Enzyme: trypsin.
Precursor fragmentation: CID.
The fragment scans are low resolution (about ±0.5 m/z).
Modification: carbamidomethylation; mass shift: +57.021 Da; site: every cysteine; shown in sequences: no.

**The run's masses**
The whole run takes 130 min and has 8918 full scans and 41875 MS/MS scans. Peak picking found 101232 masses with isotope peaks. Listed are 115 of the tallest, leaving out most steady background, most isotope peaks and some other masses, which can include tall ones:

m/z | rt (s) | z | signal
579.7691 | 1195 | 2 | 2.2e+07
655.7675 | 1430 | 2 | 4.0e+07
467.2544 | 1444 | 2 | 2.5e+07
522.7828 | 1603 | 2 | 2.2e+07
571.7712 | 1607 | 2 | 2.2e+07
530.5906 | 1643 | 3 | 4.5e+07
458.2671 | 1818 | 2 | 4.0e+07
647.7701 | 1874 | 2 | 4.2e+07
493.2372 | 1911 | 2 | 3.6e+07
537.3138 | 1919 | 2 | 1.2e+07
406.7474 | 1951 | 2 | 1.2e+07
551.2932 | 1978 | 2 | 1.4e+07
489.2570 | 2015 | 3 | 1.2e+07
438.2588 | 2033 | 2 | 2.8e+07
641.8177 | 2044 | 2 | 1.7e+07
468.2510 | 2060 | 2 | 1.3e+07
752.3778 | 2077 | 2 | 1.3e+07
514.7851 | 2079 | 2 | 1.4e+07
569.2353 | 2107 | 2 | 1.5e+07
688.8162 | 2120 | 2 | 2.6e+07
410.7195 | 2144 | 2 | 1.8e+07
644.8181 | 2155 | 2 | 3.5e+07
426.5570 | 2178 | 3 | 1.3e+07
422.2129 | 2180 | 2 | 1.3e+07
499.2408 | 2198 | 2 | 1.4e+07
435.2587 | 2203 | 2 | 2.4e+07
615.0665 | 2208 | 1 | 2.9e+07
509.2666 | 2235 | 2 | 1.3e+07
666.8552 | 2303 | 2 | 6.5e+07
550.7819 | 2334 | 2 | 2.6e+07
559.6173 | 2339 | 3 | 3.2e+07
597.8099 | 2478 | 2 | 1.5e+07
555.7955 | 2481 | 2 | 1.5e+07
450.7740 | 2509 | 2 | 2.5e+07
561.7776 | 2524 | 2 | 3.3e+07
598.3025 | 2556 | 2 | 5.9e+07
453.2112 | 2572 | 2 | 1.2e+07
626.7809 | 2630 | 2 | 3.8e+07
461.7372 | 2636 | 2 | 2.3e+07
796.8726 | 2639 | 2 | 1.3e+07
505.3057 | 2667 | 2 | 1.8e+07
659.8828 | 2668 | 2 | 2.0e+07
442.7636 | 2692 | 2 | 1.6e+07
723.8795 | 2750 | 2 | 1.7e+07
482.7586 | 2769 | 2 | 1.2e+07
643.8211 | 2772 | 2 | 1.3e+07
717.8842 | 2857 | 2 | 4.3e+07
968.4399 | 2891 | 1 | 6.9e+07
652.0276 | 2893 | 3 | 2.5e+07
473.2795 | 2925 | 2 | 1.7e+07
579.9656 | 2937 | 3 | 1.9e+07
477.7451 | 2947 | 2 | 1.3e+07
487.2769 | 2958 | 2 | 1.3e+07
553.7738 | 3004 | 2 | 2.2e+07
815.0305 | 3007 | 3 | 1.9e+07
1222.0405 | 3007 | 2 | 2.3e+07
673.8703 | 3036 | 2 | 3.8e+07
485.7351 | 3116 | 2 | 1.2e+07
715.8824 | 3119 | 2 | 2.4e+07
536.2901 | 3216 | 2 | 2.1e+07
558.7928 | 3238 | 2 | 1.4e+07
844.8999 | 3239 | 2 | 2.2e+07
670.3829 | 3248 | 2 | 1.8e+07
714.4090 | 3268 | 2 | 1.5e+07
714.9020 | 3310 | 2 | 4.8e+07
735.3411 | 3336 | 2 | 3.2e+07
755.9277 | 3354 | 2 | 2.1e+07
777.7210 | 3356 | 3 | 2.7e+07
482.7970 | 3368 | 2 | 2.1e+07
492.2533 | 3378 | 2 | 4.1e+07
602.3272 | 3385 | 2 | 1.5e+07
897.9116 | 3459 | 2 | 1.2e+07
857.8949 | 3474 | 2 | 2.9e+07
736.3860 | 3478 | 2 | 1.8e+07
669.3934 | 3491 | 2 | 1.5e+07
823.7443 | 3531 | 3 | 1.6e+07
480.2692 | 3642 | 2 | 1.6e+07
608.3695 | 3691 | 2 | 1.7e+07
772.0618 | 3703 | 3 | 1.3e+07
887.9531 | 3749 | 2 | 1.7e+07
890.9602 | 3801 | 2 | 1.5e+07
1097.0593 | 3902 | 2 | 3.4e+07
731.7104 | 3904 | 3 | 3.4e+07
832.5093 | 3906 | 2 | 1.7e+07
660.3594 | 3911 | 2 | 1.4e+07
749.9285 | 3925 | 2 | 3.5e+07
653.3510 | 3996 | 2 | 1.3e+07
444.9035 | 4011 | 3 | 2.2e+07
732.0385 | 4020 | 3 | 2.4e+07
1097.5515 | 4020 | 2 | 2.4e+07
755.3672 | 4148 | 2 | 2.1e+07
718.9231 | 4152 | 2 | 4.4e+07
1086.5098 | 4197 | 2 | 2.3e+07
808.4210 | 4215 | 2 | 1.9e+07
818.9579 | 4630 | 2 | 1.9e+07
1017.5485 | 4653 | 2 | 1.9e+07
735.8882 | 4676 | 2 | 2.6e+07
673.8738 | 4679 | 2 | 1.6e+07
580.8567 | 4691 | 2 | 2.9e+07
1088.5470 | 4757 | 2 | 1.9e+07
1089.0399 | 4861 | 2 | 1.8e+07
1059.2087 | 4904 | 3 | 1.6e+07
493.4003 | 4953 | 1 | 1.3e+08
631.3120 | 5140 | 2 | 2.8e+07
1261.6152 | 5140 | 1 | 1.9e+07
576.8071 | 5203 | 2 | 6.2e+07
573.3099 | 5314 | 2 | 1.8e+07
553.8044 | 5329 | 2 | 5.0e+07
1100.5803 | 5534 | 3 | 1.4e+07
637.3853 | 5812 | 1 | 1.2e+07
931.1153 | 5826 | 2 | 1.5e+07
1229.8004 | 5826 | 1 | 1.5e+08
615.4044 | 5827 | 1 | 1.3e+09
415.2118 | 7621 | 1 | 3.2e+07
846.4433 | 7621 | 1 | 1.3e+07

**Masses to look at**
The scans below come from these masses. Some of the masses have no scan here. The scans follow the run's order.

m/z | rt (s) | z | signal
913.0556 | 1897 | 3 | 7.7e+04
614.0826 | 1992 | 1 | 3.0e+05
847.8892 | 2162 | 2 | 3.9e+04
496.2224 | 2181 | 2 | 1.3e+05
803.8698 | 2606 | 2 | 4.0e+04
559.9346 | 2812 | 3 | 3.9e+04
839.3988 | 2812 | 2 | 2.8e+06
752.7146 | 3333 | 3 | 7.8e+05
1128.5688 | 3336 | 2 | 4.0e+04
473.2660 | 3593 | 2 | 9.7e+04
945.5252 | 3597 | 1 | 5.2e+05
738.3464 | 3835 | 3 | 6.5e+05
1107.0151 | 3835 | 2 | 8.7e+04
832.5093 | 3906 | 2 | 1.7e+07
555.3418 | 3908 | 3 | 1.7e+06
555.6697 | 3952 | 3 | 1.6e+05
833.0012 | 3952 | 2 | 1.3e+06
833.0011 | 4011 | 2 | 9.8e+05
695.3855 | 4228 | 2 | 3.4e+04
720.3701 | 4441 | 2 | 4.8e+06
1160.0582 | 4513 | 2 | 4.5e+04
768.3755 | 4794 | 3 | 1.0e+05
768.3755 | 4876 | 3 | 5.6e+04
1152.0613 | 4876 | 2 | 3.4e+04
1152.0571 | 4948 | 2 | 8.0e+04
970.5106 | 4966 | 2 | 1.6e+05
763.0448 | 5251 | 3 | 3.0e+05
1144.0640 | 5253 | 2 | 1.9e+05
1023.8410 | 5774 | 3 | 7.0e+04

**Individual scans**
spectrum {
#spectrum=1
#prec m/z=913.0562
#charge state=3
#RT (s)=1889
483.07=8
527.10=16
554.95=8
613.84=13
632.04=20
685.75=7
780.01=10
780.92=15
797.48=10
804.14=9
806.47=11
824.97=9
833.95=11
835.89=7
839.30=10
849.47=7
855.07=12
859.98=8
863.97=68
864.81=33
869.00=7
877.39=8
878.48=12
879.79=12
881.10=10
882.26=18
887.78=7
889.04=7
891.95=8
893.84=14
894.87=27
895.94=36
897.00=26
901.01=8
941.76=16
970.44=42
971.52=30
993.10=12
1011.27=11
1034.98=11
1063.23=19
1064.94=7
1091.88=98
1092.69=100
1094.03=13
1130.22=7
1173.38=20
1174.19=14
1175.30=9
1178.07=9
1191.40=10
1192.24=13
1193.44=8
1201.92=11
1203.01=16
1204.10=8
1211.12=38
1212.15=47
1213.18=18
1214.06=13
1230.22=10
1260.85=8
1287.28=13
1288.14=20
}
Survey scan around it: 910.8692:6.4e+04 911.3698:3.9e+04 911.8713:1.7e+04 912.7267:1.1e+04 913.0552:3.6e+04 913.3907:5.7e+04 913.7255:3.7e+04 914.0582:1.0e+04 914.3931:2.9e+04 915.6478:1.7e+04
Annotated peaks:
y17^2	863.97
y20^2 +GGV	970.44
y21^2 +E	1034.98
y23^2 +GG	1091.88
y24^2 +Y	1173.38
y25^2 +G	1201.92
b12 or b23^2	1011.27
Interpretation: YGGGGYGGEGGVGGGYEGGSEESSEEPKK
Probability: 90%

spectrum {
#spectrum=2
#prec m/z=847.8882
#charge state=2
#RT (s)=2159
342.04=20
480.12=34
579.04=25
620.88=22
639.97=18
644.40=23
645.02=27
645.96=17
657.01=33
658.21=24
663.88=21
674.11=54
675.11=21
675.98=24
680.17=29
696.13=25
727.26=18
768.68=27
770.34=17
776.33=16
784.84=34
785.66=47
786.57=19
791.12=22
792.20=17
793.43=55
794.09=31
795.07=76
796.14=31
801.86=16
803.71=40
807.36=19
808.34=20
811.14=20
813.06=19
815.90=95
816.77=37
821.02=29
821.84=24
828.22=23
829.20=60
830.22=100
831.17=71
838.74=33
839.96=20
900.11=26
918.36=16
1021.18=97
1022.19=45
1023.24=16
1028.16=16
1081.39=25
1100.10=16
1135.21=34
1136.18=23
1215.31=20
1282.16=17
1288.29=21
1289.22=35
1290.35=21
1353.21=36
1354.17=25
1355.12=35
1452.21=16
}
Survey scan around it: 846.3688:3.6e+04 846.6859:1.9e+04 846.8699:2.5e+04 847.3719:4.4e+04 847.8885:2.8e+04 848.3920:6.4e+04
Annotated peaks:
y4	480.12
y5 +V	579.04
y6 +T	680.17
y7 +N(deam)	795.07
y9 +PE	1021.18
y10 +N	1135.21
y11 +M(ox)	1282.16
y12 +A	1353.21
y13 +V	1452.21
b3 +NQV	342.04
b6 +AM(ox)N	674.11
b8 +PE	900.11
b11 +N(deam)TV	1215.31
b6-NH3	657.01
precursor-H2O^2	838.74
b6 M+1	675.11
y7 M+1	796.14
y9 M+1	1022.19
y10 M+1	1136.18
y12 M+1	1354.17
Interpretation: NQVAM(ox)NPEN(deam)TVFDAK
Probability: 85%
Other candidates: NQVAM(ox)N(deam)PENTVFDAK - 10%

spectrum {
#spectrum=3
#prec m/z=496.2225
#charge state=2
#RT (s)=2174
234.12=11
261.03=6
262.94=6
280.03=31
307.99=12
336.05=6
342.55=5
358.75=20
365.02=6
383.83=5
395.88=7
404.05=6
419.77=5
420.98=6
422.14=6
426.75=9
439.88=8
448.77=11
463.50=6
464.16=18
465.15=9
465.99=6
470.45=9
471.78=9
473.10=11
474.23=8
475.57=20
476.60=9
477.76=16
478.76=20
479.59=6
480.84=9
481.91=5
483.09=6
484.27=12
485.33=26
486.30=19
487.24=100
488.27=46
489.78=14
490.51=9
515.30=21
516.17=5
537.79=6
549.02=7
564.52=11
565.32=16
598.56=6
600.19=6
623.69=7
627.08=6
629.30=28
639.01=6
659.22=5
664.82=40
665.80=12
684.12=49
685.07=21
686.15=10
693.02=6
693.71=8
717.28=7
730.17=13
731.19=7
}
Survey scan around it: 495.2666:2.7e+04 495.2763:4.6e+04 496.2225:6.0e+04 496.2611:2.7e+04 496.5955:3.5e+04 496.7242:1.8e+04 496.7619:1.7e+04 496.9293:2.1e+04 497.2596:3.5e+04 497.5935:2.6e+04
Annotated peaks:
y2 +SK	234.12
y4 +MV	464.16
y6 +GY	684.12
b2 +CF	307.99
b3 +G	365.02
b5 +YM	659.22
a2	280.03
precursor-H2O^2	487.24
y6 M+1	685.07
Interpretation: CFGYMVSK
Probability: 50%

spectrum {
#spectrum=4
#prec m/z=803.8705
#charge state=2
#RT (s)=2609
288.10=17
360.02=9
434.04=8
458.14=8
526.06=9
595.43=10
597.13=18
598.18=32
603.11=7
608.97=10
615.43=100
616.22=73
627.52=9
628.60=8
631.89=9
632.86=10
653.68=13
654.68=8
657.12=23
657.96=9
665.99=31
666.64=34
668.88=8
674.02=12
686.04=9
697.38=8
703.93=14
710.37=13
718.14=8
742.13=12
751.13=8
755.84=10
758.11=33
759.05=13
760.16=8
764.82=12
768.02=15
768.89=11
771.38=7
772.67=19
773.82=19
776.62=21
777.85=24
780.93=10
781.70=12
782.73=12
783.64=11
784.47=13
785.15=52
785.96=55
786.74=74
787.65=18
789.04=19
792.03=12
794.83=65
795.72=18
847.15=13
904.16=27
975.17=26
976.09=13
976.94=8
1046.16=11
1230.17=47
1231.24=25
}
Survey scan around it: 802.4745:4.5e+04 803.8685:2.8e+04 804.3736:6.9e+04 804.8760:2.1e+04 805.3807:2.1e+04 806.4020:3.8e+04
Annotated peaks:
y4	434.04
y5 +Y	597.13
y12^2	710.37
precursor-H2O^2	794.83
Interpretation: GEIENSESYYSSLK picked at isotope +1
Probability: 70%

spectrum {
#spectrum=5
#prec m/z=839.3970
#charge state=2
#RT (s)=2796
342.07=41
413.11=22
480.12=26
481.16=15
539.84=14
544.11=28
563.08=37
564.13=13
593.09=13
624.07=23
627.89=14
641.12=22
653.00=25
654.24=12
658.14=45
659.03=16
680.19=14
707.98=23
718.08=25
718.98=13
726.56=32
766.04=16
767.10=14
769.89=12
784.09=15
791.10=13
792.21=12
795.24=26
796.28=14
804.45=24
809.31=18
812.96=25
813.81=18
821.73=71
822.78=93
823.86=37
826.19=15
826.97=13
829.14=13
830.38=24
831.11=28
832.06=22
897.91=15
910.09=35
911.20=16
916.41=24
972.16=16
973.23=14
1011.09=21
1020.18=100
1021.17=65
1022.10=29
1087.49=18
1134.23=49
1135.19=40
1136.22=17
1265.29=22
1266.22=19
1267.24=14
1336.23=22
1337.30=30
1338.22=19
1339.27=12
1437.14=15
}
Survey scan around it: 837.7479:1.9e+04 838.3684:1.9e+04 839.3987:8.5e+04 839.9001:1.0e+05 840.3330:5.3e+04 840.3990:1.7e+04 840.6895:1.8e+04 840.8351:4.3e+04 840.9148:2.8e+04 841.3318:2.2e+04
Compared with scan 2, this peptide measures about 16.98 Da lighter. Shared peaks include that scan's b3, y4 and y6.
Annotated peaks:
y4	480.12
y6 +TV	680.19
y9 +PEN	1020.18
y10 +N	1134.23
b3 +NQV	342.07
b4 +A	413.11
b5 +M	544.11
b6 +N	658.14
b6-NH3	641.12
precursor-H2O^2	830.38
b6 M+1	659.03
y9 M+1	1021.17
y10 M+1	1135.19
Interpretation: NQVAMNPENTVFDAK
Probability: 99%

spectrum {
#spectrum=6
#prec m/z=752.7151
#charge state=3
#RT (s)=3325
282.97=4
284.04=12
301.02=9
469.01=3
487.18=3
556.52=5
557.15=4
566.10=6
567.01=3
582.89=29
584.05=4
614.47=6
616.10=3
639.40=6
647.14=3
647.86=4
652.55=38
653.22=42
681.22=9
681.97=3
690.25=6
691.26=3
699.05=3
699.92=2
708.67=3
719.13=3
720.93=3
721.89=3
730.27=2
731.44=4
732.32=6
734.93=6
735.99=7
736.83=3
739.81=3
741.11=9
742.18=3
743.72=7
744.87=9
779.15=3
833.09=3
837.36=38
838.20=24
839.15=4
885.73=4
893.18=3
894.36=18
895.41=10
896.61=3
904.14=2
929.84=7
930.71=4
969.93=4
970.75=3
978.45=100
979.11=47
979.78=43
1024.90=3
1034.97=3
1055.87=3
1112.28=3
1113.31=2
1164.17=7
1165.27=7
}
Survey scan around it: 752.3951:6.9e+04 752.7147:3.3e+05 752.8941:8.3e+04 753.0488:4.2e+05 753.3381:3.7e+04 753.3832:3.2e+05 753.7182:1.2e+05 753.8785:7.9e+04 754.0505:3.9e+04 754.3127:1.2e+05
Annotated peaks:
y4	487.18
y11^2	681.22
y14^2 +PSK	837.36
y15^2 +N	894.36
y17^2 +PA	978.45
y17^3	652.55
b2 +WN	301.02
b4 +PA	469.01
b5 +N	582.89
b2-NH3	284.04
b5-NH3	566.10
b5 M+1	584.05
Interpretation: WNPANPSKPELENYEINLK
Probability: 99%

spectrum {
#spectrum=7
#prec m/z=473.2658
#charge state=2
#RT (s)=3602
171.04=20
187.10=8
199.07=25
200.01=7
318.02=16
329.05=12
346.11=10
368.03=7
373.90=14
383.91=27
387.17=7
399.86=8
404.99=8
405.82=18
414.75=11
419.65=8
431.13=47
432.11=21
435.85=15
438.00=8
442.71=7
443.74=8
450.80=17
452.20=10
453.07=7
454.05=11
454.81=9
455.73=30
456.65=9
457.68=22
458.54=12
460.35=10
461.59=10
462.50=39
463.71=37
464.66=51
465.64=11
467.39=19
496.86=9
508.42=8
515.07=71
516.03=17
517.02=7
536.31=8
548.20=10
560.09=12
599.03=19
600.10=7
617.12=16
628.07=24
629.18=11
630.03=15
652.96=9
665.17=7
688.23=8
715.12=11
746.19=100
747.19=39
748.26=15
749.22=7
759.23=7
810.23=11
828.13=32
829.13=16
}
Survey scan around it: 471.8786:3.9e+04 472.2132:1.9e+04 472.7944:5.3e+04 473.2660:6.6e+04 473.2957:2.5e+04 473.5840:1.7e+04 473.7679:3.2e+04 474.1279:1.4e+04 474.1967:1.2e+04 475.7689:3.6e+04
Annotated peaks:
y3 +SLV	318.02
y4 +L	431.13
y5 +E	560.09
y6 +G	617.12
y7 +A	688.23
y8 +A	759.23
b4	329.05
b6 +GE	515.07
b7 +L	628.07
b8 +S	715.12
b9 +L	828.13
b5-H2O	368.03
b9-H2O	810.23
b6 M+1	516.03
b7 M+1	629.18
b9 M+1	829.13
Interpretation: SVAAGELSLV
Probability: 99%

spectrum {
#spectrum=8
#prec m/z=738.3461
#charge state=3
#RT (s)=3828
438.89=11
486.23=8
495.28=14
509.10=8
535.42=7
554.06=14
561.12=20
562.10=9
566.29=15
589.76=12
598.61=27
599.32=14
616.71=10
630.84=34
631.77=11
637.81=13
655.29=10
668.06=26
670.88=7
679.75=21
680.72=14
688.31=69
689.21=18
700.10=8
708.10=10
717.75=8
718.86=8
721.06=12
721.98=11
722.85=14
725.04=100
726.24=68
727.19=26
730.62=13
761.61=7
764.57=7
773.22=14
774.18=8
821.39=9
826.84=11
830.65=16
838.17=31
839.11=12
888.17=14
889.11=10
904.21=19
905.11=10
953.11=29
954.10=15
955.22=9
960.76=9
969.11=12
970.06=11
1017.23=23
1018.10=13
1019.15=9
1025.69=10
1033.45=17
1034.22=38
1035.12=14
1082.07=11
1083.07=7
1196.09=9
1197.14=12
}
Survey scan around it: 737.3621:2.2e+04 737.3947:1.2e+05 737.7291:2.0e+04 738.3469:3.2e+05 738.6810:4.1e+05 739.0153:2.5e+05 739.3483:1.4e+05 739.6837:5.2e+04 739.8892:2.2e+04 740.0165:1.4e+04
Annotated peaks:
y3 +YEK	438.89
y4 +D	554.06
y5 +N	668.06
y6 +G	725.04
y7 +L	838.17
y8 +D	953.11
y10^2 +NE	598.61
y11^2 +L	655.29
y14^2 +DDL	826.84
b5	561.12
b8 +DDL	904.21
b9 +L	1017.23
b9^2	509.10
b10^2 +N	566.29
b11^2 +E	630.84
b12^2 +D	688.31
b16^2	888.17
b18^2 +YE	1034.22
y6-NH3	708.10
b15-H2O^2	821.39
b14^2 or b7-H2O	773.22
b5 M+1	562.10
y7 M+1	839.11
b8 M+1	905.11
y8 M+1	954.10
b9 M+1	1018.10
Interpretation: KEFGVDDLLNEDLGNDYEK
Probability: 99%

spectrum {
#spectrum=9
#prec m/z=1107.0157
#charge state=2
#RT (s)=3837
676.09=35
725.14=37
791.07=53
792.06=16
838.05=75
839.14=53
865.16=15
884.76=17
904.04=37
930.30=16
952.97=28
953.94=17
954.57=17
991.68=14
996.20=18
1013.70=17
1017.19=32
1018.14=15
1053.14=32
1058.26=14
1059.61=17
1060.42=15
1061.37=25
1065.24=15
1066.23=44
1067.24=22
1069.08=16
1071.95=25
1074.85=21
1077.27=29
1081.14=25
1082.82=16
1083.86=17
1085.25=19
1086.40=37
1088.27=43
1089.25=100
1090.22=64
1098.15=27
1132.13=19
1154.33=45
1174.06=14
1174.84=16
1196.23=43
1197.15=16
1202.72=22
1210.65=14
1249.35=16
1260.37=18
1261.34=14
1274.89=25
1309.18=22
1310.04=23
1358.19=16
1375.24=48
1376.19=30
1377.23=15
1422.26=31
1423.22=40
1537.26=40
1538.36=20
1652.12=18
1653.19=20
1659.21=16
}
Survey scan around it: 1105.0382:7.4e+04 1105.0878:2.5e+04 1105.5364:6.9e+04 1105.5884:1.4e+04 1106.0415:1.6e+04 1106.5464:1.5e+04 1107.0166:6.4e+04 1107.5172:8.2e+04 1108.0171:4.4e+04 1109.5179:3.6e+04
The same neutral mass as scan 8, at another charge and at about the same time. Shared peaks include that scan's b8, b9, y6, y7 and y8.
Annotated peaks:
y6	725.14
y7 +L	838.05
y8 +D	952.97
y10 +NE	1196.23
y11 +L	1309.18
y12 +L	1422.26
y13 +D	1537.26
b6	676.09
b7 +D	791.07
b8 +L	904.04
b9 +L	1017.19
b11 +NE	1260.37
b12 +D	1375.24
b7 M+1	792.06
y8 M+1	953.94
b9 M+1	1018.14
y10 M+1	1197.15
b11 M+1	1261.34
b12 M+1	1376.19
y13 M+1	1538.36
Interpretation: KEFGVDDLLNEDLGNDYEK
Probability: 99%

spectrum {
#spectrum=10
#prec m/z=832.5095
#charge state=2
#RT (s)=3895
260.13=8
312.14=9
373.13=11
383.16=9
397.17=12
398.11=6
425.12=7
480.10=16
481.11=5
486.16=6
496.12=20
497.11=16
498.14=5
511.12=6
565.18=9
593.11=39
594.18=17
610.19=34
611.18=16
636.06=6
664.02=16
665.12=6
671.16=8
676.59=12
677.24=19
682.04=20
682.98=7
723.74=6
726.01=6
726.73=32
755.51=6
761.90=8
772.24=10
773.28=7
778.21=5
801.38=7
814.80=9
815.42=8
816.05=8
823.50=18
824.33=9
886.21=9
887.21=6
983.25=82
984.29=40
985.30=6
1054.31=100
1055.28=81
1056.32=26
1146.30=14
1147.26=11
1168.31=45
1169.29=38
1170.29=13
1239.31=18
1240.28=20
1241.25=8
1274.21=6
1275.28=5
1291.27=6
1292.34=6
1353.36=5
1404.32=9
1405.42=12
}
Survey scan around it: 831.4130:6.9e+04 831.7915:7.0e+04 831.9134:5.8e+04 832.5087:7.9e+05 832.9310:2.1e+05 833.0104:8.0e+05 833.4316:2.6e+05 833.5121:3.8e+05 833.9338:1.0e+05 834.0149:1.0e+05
Annotated peaks:
y2 +LK	260.13
y3 +I	373.13
y4 +L	486.16
y6 +NA	671.16
y7 +T	772.24
y8 +N	886.21
y10 +PA	1054.31
y11 +N	1168.31
y12 +A	1239.31
y13^2 +I	676.59
y14^2 +V	726.73
b3 +VLV	312.14
b4 +I	425.12
b5 +A	496.12
b6 +N	610.19
b8 +PA	778.21
b6-NH3	593.11
a4	397.17
precursor-H2O^2	823.50
b6-NH3 M+1	594.18
b6 M+1	611.18
y8 M+1	887.21
y10 M+1	1055.28
y11 M+1	1169.29
Interpretation: VLVIANPANTNALILK
Probability: 99%

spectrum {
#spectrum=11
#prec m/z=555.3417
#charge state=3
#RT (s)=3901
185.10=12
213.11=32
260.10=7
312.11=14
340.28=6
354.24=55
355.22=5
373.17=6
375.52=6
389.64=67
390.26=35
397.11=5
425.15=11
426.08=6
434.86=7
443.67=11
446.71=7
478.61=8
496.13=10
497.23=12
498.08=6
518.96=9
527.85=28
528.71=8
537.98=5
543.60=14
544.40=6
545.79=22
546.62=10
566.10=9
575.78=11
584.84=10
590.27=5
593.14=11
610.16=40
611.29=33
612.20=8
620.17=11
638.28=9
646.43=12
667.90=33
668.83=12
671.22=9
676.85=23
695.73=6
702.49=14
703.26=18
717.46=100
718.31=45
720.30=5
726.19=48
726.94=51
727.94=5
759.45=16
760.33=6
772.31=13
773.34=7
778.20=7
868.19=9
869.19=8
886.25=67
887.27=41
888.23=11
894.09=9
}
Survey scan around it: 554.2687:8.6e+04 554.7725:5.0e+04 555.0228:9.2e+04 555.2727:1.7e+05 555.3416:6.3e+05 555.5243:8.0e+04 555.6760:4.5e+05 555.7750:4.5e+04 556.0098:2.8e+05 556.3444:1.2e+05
Same neutral mass as scan 10, at another charge and at about the same time. Shared peaks include scan 10's b6, b8, y2, y3, y6, y7, y8 and y13^2.
Annotated peaks:
y2 +LK	260.10
y3 +I	373.17
y6 +NAL	671.22
y7 +T	772.31
y8 +N	886.25
y8^2	443.67
y10^2 +PA	527.85
y11^2 +N	584.84
y12^2 +A	620.17
y13^2 +I	676.85
y14^2 +V	726.19
b2 +VL	213.11
b3 +V	312.11
b4 +I	425.15
b5 +A	496.13
b6 +N	610.16
b8 +PA	778.20
b8^2	389.64
b9^2 +N	446.71
b10^2 +T	497.23
b13^2 +NAL	646.43
b14^2 +I	703.26
b15^2 +L	759.45
y11-H2O^2	575.78
b6-NH3	593.14
a2	185.10
y7 M+1	773.34
y8 M+1	887.27
Interpretation: VLVIANPANTNALILK
Probability: 99%

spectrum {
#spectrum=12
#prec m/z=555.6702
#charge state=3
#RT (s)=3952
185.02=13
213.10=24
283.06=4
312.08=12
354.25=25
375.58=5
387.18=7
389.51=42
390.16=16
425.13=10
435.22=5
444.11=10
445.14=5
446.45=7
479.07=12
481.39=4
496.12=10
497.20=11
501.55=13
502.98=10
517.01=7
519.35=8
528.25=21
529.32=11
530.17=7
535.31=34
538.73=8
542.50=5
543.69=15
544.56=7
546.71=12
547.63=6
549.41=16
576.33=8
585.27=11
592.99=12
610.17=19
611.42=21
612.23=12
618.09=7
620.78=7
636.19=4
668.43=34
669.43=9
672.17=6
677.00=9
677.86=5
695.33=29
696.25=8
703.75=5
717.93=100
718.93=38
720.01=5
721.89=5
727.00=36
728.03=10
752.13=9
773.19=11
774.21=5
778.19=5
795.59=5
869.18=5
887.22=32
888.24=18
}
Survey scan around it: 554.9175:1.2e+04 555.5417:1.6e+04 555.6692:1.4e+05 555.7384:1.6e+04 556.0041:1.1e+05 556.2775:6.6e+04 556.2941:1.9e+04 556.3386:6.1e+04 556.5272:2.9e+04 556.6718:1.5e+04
Relative to scan 10, this peptide measures about 0.98 Da heavier. Recurring here: that scan's b3, b4, b5, b6, b8 and y14^2.
Annotated peaks:
y6	672.17
y7 +T	773.19
y7^2	387.18
y8 +N	887.22
y8^2	444.11
y10^2 +PA	528.25
y11^2 +N	585.27
y12^2 +A	620.78
y14^2 +VI	727.00
b2 +VL	213.10
b3 +V	312.08
b4 +I	425.13
b5 +A	496.12
b6 +N	610.17
b8 +PA	778.19
b8^2	389.51
b10^2 +NT	497.20
y11-H2O^2	576.33
y13-H2O^2	668.43
y14-H2O^2	717.93
a2	185.02
y7 M+1	774.21
y8 M+1	888.24
Interpretation: VLVIANPANTN(deam)ALILK
Probability: 90%

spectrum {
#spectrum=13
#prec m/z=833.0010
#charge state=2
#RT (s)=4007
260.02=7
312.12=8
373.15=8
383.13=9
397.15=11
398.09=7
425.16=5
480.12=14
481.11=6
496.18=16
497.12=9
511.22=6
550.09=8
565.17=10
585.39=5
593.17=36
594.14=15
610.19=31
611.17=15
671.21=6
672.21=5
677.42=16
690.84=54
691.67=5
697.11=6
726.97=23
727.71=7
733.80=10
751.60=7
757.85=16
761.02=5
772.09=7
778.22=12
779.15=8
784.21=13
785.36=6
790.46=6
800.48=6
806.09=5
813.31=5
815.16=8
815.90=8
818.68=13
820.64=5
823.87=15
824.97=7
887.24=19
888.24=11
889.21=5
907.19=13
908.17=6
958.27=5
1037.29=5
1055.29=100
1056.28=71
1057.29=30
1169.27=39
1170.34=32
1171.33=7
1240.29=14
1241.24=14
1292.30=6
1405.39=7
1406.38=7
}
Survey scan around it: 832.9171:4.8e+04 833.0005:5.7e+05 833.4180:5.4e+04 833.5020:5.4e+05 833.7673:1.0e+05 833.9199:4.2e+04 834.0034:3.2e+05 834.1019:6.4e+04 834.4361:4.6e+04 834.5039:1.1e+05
The same neutral mass as scan 12, in a different charge state. A modification may sit on another residue here, which would move the fragments between the two sites. Recurring here: scan 12's b3, b4, b5, b6, b8, y8 and y14^2.
Annotated peaks:
y2 +LK	260.02
y3 +I	373.15
y6 +NAL	671.21
y7 +T	772.09
y8 +N(deam)	887.24
y9 +A	958.27
y10 +P	1055.29
y11 +N	1169.27
y12 +A	1240.29
y13^2 +I	677.42
y14^2 +V	726.97
b3 +VLV	312.12
b4 +I	425.16
b5 +A	496.18
b6 +N	610.19
b8 +PA	778.22
b13	1292.30
b14 +I	1405.39
y10-H2O	1037.29
b6-NH3	593.17
a4	397.15
precursor-H2O^2	823.87
b6-NH3 M+1	594.14
b6 M+1	611.17
y8 M+1	888.24
y10 M+1	1056.28
y11 M+1	1170.34
y12 M+1	1241.24
b14 M+1	1406.38
Interpretation: VLVIANPAN(deam)TNALILK
Probability: 55%
Other candidates: VLVIANPANTN(deam)ALILK - 40%

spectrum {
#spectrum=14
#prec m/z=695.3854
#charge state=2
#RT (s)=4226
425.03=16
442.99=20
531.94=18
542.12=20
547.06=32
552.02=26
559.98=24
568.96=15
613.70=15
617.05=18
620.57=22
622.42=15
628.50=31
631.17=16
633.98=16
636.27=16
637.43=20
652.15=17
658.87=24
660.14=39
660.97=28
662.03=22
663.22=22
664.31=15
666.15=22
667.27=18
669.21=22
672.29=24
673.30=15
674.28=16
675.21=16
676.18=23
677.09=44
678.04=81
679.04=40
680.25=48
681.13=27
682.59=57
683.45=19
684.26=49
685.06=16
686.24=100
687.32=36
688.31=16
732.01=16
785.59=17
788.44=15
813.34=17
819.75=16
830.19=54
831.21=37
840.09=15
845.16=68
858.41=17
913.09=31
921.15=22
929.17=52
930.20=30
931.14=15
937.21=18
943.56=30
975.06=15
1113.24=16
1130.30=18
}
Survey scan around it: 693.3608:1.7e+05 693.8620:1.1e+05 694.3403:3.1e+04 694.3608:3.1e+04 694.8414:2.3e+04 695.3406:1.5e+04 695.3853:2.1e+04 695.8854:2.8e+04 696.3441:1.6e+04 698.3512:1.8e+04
Annotated peaks:
y7	830.19
y8 +V	929.17
b5	559.98
b10	1130.30
b4-H2O	442.99
b5-H2O	542.12
y10 or b10-NH3	1113.24
precursor-H2O^2	686.24
y7 M+1	831.21
y8 M+1	930.20
Interpretation: EFALVDEVNIIK
Probability: 50%
Other candidates: EFAIVDEVNIIK - 50%

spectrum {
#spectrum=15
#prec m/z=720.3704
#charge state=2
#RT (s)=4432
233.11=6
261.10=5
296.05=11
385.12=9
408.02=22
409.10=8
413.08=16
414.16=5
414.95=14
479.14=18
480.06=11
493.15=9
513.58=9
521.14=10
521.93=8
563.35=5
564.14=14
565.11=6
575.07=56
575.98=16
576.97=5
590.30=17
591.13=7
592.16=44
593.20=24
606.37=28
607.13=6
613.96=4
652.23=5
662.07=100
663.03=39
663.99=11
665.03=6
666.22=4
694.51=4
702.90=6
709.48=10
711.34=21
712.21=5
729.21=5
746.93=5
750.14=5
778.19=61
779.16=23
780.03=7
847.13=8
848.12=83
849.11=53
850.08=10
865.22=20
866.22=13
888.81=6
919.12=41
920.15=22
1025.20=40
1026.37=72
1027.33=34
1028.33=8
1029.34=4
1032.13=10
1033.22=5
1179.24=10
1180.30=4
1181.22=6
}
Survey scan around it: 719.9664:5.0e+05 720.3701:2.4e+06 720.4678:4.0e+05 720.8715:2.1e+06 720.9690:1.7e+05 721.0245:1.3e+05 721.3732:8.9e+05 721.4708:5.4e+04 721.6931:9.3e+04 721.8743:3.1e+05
Annotated peaks:
y5	575.07
y6 +S	662.07
y7 +W	848.12
y8 +A	919.12
y10 +FI	1179.24
y10^2	590.30
b3 +IFF	408.02
b4 +I	521.14
b5 +A	592.16
b6 +W	778.19
b7 +S	865.22
a4	493.15
a5	564.14
a6	750.14
precursor-H2O^2	711.34
b3 M+1	409.10
y5 M+1	575.98
y6 M+1	663.03
b6 M+1	779.16
y7 M+1	849.11
b7 M+1	866.22
y8 M+1	920.15
y10 M+1	1180.30
Interpretation: IFFIAWSPDTSR
Probability: 90%

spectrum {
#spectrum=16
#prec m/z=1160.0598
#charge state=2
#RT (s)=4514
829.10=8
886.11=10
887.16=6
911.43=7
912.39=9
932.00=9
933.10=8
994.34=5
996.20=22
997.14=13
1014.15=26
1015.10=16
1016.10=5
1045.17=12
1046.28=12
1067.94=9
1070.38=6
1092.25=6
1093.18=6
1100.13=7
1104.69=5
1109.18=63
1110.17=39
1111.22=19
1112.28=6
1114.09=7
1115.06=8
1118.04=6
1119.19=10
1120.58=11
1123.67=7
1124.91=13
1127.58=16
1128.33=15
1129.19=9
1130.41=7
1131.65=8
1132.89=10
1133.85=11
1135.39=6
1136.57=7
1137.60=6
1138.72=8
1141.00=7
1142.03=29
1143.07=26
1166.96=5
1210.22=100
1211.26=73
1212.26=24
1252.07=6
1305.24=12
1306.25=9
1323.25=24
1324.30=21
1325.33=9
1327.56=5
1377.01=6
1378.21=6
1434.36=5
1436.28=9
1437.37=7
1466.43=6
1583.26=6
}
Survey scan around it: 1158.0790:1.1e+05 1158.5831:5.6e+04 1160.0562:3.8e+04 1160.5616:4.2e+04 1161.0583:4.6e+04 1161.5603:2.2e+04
Annotated peaks:
y8	886.11
y10 +GA	1014.15
y12 +PV	1210.22
y13 +L	1323.25
y18^2	994.34
y19^2 +M(ox)	1067.94
b8	996.20
b9 +L	1109.18
b9-NH3	1092.25
y8 M+1	887.16
y10 M+1	1015.10
b9 M+1	1110.17
y12 M+1	1211.26
y13 M+1	1324.30
Interpretation: LAM(ox)QEFM(ox)ILPVGASSFSEAMK
Probability: 90%

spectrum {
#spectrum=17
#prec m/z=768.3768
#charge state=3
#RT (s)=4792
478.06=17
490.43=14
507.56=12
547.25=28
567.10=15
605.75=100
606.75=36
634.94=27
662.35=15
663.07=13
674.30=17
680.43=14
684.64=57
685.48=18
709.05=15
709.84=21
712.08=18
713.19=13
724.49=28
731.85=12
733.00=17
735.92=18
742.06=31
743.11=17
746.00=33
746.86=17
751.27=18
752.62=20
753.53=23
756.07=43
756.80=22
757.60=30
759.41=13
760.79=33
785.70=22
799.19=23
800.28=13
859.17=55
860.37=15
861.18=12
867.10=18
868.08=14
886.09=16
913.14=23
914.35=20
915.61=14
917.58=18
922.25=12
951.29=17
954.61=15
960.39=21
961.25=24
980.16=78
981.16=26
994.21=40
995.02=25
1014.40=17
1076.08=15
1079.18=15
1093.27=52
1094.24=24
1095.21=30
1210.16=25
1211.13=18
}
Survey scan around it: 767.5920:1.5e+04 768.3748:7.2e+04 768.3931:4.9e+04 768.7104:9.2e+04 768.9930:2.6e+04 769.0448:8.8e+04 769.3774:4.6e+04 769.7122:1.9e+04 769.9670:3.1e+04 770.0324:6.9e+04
Against scan 16, this peptide measures about 16.00 Da lighter. The peaks in common include that scan's y8 and y10. Moved by the same mass: that scan's b8 to 980.16, b9 to 1093.27.
Annotated peaks:
y4	478.06
y6 +FS	712.08
y7 +S	799.19
y8 +S	886.09
y10 +GA	1014.40
y10^2	507.56
y12^2 +PV	605.75
y13^2 +L	662.35
y17^2	922.25
y20^2 +AM(ox)Q	1095.21
b7	867.10
b8 +I	980.16
b9 +L	1093.27
b13^2	709.05
b14^2 +S	752.62
b17^2 or y17-H2O^2	913.14
y7 M+1	800.28
b8 M+1	981.16
b9 M+1	1094.24
Interpretation: LAM(ox)QEFMILPVGASSFSEAMK
Probability: 60%
Other candidates: LAMQEFM(ox)ILPVGASSFSEAMK - 40%

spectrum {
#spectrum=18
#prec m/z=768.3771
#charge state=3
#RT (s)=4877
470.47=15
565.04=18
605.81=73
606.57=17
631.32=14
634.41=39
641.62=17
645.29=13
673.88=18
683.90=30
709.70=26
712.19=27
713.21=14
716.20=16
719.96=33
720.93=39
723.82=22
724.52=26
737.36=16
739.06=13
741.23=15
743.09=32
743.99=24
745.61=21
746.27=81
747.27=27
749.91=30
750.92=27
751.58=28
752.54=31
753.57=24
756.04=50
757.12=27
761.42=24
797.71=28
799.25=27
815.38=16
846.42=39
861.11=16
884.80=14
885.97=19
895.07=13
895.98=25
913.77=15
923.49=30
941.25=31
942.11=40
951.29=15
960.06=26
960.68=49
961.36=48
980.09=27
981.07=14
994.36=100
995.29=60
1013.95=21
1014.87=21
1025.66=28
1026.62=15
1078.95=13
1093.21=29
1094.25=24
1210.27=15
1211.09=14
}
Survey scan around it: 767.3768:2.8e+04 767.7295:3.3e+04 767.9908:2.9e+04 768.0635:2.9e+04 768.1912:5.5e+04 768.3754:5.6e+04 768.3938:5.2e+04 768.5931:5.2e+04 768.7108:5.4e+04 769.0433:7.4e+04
Compared with scan 16, this peptide measures about 16.00 Da lighter. Shared peaks include scan 16's y8, y12 and y18^2. Shifted by that mass: scan 16's b8 to 980.09, b9 to 1093.21.
Annotated peaks:
y5	565.04
y6 +F	712.19
y7 +S	799.25
y8 +S	885.97
y12	1210.27
y12^2	605.81
y18^2	994.36
b6	719.96
b8 +M(ox)I	980.09
b9 +L	1093.21
b11^2 +PV	645.29
b12^2 +G	673.88
b14^2 +AS	752.54
b20^2	1078.95
y6 M+1	713.21
b8 M+1	981.07
b9 M+1	1094.25
y12 M+1	1211.09
Interpretation: LAMQEFM(ox)ILPVGASSFSEAMK
Probability: 75%
Other candidates: LAM(ox)QEFMILPVGASSFSEAMK - 10%

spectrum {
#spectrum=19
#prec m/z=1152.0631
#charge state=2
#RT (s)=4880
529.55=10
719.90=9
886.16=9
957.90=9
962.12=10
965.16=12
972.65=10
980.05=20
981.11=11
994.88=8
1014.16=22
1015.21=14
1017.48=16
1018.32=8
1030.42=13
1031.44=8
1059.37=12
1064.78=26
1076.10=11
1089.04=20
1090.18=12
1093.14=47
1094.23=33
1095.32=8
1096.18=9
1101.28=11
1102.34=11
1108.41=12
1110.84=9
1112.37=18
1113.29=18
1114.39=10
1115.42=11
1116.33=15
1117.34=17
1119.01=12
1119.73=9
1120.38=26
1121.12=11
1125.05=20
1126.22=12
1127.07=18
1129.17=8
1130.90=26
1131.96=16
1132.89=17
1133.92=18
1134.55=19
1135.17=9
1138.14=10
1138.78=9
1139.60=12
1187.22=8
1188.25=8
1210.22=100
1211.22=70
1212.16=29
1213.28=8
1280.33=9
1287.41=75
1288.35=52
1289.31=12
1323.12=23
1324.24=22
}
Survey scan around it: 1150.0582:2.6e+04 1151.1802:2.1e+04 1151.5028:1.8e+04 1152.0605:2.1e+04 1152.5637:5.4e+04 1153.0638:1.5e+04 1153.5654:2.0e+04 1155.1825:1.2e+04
Against scan 16, this peptide measures about 15.99 Da lighter. Shared peaks include that scan's y8, y10 and y12. Shifted by that mass: that scan's b8 to 980.05, b9 to 1093.14.
Annotated peaks:
y8	886.16
y10 +GA	1014.16
y12 +PV	1210.22
y18^2	994.88
b6	719.90
b8 +M(ox)I	980.05
b9 +L	1093.14
b8-H2O	962.12
b9-NH3	1076.10
b8 M+1	981.11
y10 M+1	1015.21
b9 M+1	1094.23
y12 M+1	1211.22
Interpretation: LAMQEFM(ox)ILPVGASSFSEAMK
Probability: 70%
Other candidates: LAM(ox)QEFMILPVGASSFSEAMK - 20%

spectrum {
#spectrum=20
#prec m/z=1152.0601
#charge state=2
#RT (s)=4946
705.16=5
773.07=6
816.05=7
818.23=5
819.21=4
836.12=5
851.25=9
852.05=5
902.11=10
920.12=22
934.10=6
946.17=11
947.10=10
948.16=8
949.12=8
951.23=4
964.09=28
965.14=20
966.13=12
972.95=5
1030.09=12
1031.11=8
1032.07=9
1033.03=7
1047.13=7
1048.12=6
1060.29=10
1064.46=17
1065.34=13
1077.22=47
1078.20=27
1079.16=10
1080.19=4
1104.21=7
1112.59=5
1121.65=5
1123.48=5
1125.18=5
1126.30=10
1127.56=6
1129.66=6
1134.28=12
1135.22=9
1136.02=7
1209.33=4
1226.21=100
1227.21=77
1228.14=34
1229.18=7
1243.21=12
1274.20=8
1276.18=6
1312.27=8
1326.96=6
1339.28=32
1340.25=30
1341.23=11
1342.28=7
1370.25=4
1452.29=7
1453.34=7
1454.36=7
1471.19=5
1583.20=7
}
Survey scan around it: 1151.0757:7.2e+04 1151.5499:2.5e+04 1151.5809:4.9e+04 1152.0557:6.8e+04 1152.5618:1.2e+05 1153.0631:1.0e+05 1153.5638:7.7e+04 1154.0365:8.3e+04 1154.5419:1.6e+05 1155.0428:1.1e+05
Annotated peaks:
y8	902.11
y9 +A	972.95
y10 +G	1030.09
y12 +PV	1226.21
y13 +L	1339.28
y14 +I	1452.29
b7	851.25
b8 +I	964.09
b9 +L	1077.22
y12-NH3	1209.33
b8-H2O	946.17
b9-NH3	1060.29
b12-H2O	1312.27
b7 M+1	852.05
b8 M+1	965.14
y10 M+1	1031.11
b9 M+1	1078.20
y12 M+1	1227.21
y13 M+1	1340.25
y14 M+1	1453.34
Interpretation: LAMQEFMILPVGASSFSEAM(ox)K
Probability: 90%

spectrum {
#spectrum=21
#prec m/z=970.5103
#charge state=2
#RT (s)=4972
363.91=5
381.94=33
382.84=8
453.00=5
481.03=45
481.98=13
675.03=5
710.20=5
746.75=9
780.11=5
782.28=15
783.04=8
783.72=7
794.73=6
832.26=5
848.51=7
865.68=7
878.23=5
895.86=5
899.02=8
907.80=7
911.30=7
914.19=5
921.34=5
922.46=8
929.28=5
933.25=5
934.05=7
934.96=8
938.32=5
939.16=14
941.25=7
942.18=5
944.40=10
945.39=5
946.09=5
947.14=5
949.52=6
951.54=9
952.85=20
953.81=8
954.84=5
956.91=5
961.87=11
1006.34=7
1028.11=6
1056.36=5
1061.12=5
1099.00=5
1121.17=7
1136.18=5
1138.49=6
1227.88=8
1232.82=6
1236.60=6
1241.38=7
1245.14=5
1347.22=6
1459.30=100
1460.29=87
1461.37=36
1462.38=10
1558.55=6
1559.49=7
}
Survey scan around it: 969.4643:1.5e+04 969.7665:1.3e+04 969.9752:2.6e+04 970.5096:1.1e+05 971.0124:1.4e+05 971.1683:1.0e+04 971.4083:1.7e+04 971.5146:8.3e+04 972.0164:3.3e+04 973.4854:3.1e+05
Annotated peaks:
y10	1006.34
y14	1459.30
y15 +V	1558.55
y16^2 +H	848.51
y17^2 +T	899.02
b3 +(ac)-TTH	381.94
b4 +V	481.03
b3-H2O	363.91
a4	453.00
b3 M+1	382.84
b4 M+1	481.98
y14 M+1	1460.29
y15 M+1	1559.49
Interpretation: (ac)-TTHVPLQDFLATAVDAAK
Probability: 90%

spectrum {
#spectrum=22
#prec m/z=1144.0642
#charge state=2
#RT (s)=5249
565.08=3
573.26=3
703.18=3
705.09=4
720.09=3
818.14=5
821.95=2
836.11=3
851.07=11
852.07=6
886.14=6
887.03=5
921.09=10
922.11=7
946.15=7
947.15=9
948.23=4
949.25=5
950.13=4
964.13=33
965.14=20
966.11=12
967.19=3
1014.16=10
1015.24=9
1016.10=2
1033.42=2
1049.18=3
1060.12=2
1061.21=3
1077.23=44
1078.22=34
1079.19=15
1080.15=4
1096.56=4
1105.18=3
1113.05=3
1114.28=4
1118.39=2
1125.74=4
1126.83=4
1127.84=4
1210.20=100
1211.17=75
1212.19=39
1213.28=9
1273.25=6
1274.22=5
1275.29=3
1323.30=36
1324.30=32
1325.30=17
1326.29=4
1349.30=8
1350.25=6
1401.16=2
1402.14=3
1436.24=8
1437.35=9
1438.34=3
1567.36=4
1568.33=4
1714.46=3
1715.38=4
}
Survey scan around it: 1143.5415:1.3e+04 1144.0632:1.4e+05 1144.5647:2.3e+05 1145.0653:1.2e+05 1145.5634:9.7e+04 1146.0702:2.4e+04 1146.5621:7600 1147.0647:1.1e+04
Compared with scan 20, the neutral mass is about 15.99 Da lighter. The peaks in common include scan 20's b7, b8 and b9. Shifted by that mass: that scan's y8 to 886.14, y10 to 1014.16, y12 to 1210.20, y13 to 1323.30.
Annotated peaks:
y5	565.08
y8 +SSF	886.14
y10 +GA	1014.16
y12 +PV	1210.20
y13 +L	1323.30
b6	720.09
b7 +M	851.07
b8 +I	964.13
b9 +L	1077.23
b11 +PV	1273.25
b6-NH3	703.18
b8-H2O	946.15
b8-NH3	947.15
a9	1049.18
b7 M+1	852.07
b8-NH3 M+1	948.23
b8 M+1	965.14
b9 M+1	1078.22
y12 M+1	1211.17
b11 M+1	1274.22
y13 M+1	1324.30
Interpretation: LAMQEFMILPVGASSFSEAMK
Probability: 99%

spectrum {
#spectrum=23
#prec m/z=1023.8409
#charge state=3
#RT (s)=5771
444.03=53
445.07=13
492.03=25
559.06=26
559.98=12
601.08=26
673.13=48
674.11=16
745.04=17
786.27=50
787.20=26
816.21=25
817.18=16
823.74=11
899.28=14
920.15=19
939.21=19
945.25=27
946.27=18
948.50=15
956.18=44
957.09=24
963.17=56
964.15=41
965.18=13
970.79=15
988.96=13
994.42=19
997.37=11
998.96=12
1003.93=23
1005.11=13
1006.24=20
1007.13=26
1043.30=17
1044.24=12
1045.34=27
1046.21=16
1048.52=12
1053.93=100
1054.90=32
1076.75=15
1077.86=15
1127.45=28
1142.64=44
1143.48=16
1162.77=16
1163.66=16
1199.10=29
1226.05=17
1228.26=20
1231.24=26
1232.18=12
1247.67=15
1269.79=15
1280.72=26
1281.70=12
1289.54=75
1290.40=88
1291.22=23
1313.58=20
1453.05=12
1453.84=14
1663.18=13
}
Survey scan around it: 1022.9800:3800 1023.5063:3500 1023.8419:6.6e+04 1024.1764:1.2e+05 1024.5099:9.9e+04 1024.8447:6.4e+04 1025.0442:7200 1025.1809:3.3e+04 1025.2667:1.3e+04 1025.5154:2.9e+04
Annotated peaks:
y4	444.03
y5 +D	559.06
y6 +N	673.13
y7 +L	786.27
y8 +L	899.28
y9 +G	956.18
y10 +S	1043.30
y17^2	920.15
y20^2 +PGN	1053.93
y21^2 +F	1127.45
y22^2 +A	1162.77
y25^2 +PGV	1289.54
b5	492.03
b8 +PGV	745.04
b9 +A	816.21
b10 +F	963.17
b13 +PGN	1231.24
b19^2	948.50
b23^2	1142.64
b24^2 +L	1199.10
b26^2 +ND	1313.58
b10-H2O	945.25
b22-H2O^2	1076.75
b29-H2O^2	1453.05
b19-H2O^2 or y9-NH3	939.21
y4 M+1	445.07
y5 M+1	559.98
y6 M+1	674.11
y7 M+1	787.20
b9 M+1	817.18
b10-H2O M+1	946.27
y9 M+1	957.09
b10 M+1	964.15
y10 M+1	1044.24
b13 M+1	1232.18
Interpretation: TAFTAPGVAFPGNPFDFSAMSGLLNDPSIK
Probability: 90%

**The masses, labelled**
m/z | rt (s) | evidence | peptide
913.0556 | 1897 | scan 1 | YGGGGYGGEGGVGGGYEGGSEESSEEPKK
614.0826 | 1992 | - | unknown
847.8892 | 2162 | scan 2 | NQVAM(ox)NPEN(deam)TVFDAK (site uncertain)
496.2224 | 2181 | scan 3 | CFGYMVSK (uncertain)
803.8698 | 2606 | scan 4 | GEIENSESYYSSLK picked at isotope +1 (uncertain)
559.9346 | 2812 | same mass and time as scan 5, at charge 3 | NQVAMNPENTVFDAK
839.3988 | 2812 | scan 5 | NQVAMNPENTVFDAK
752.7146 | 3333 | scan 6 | WNPANPSKPELENYEINLK
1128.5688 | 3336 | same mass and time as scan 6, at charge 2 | WNPANPSKPELENYEINLK
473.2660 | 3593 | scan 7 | SVAAGELSLV
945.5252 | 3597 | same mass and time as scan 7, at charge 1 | SVAAGELSLV
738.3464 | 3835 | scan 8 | KEFGVDDLLNEDLGNDYEK
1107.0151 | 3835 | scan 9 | KEFGVDDLLNEDLGNDYEK
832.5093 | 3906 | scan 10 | VLVIANPANTNALILK
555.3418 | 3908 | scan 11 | VLVIANPANTNALILK
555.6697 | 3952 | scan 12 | VLVIANPANTN(deam)ALILK
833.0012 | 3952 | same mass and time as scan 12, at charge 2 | VLVIANPANTN(deam)ALILK
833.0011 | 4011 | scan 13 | VLVIANPAN(deam)TNALILK (site uncertain)
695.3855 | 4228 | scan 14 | EFALVDEVNIIK (I or L uncertain)
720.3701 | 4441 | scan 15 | IFFIAWSPDTSR
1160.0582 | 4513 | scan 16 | LAM(ox)QEFM(ox)ILPVGASSFSEAMK
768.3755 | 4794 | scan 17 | LAM(ox)QEFMILPVGASSFSEAMK (site uncertain)
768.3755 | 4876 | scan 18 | LAMQEFM(ox)ILPVGASSFSEAMK (site uncertain)
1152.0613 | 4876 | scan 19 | LAMQEFM(ox)ILPVGASSFSEAMK (site uncertain)
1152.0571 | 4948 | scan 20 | LAMQEFMILPVGASSFSEAM(ox)K
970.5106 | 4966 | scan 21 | (ac)-TTHVPLQDFLATAVDAAK
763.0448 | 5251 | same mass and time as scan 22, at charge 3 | LAMQEFMILPVGASSFSEAMK
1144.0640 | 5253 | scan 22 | LAMQEFMILPVGASSFSEAMK
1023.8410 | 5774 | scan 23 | TAFTAPGVAFPGNPFDFSAMSGLLNDPSIK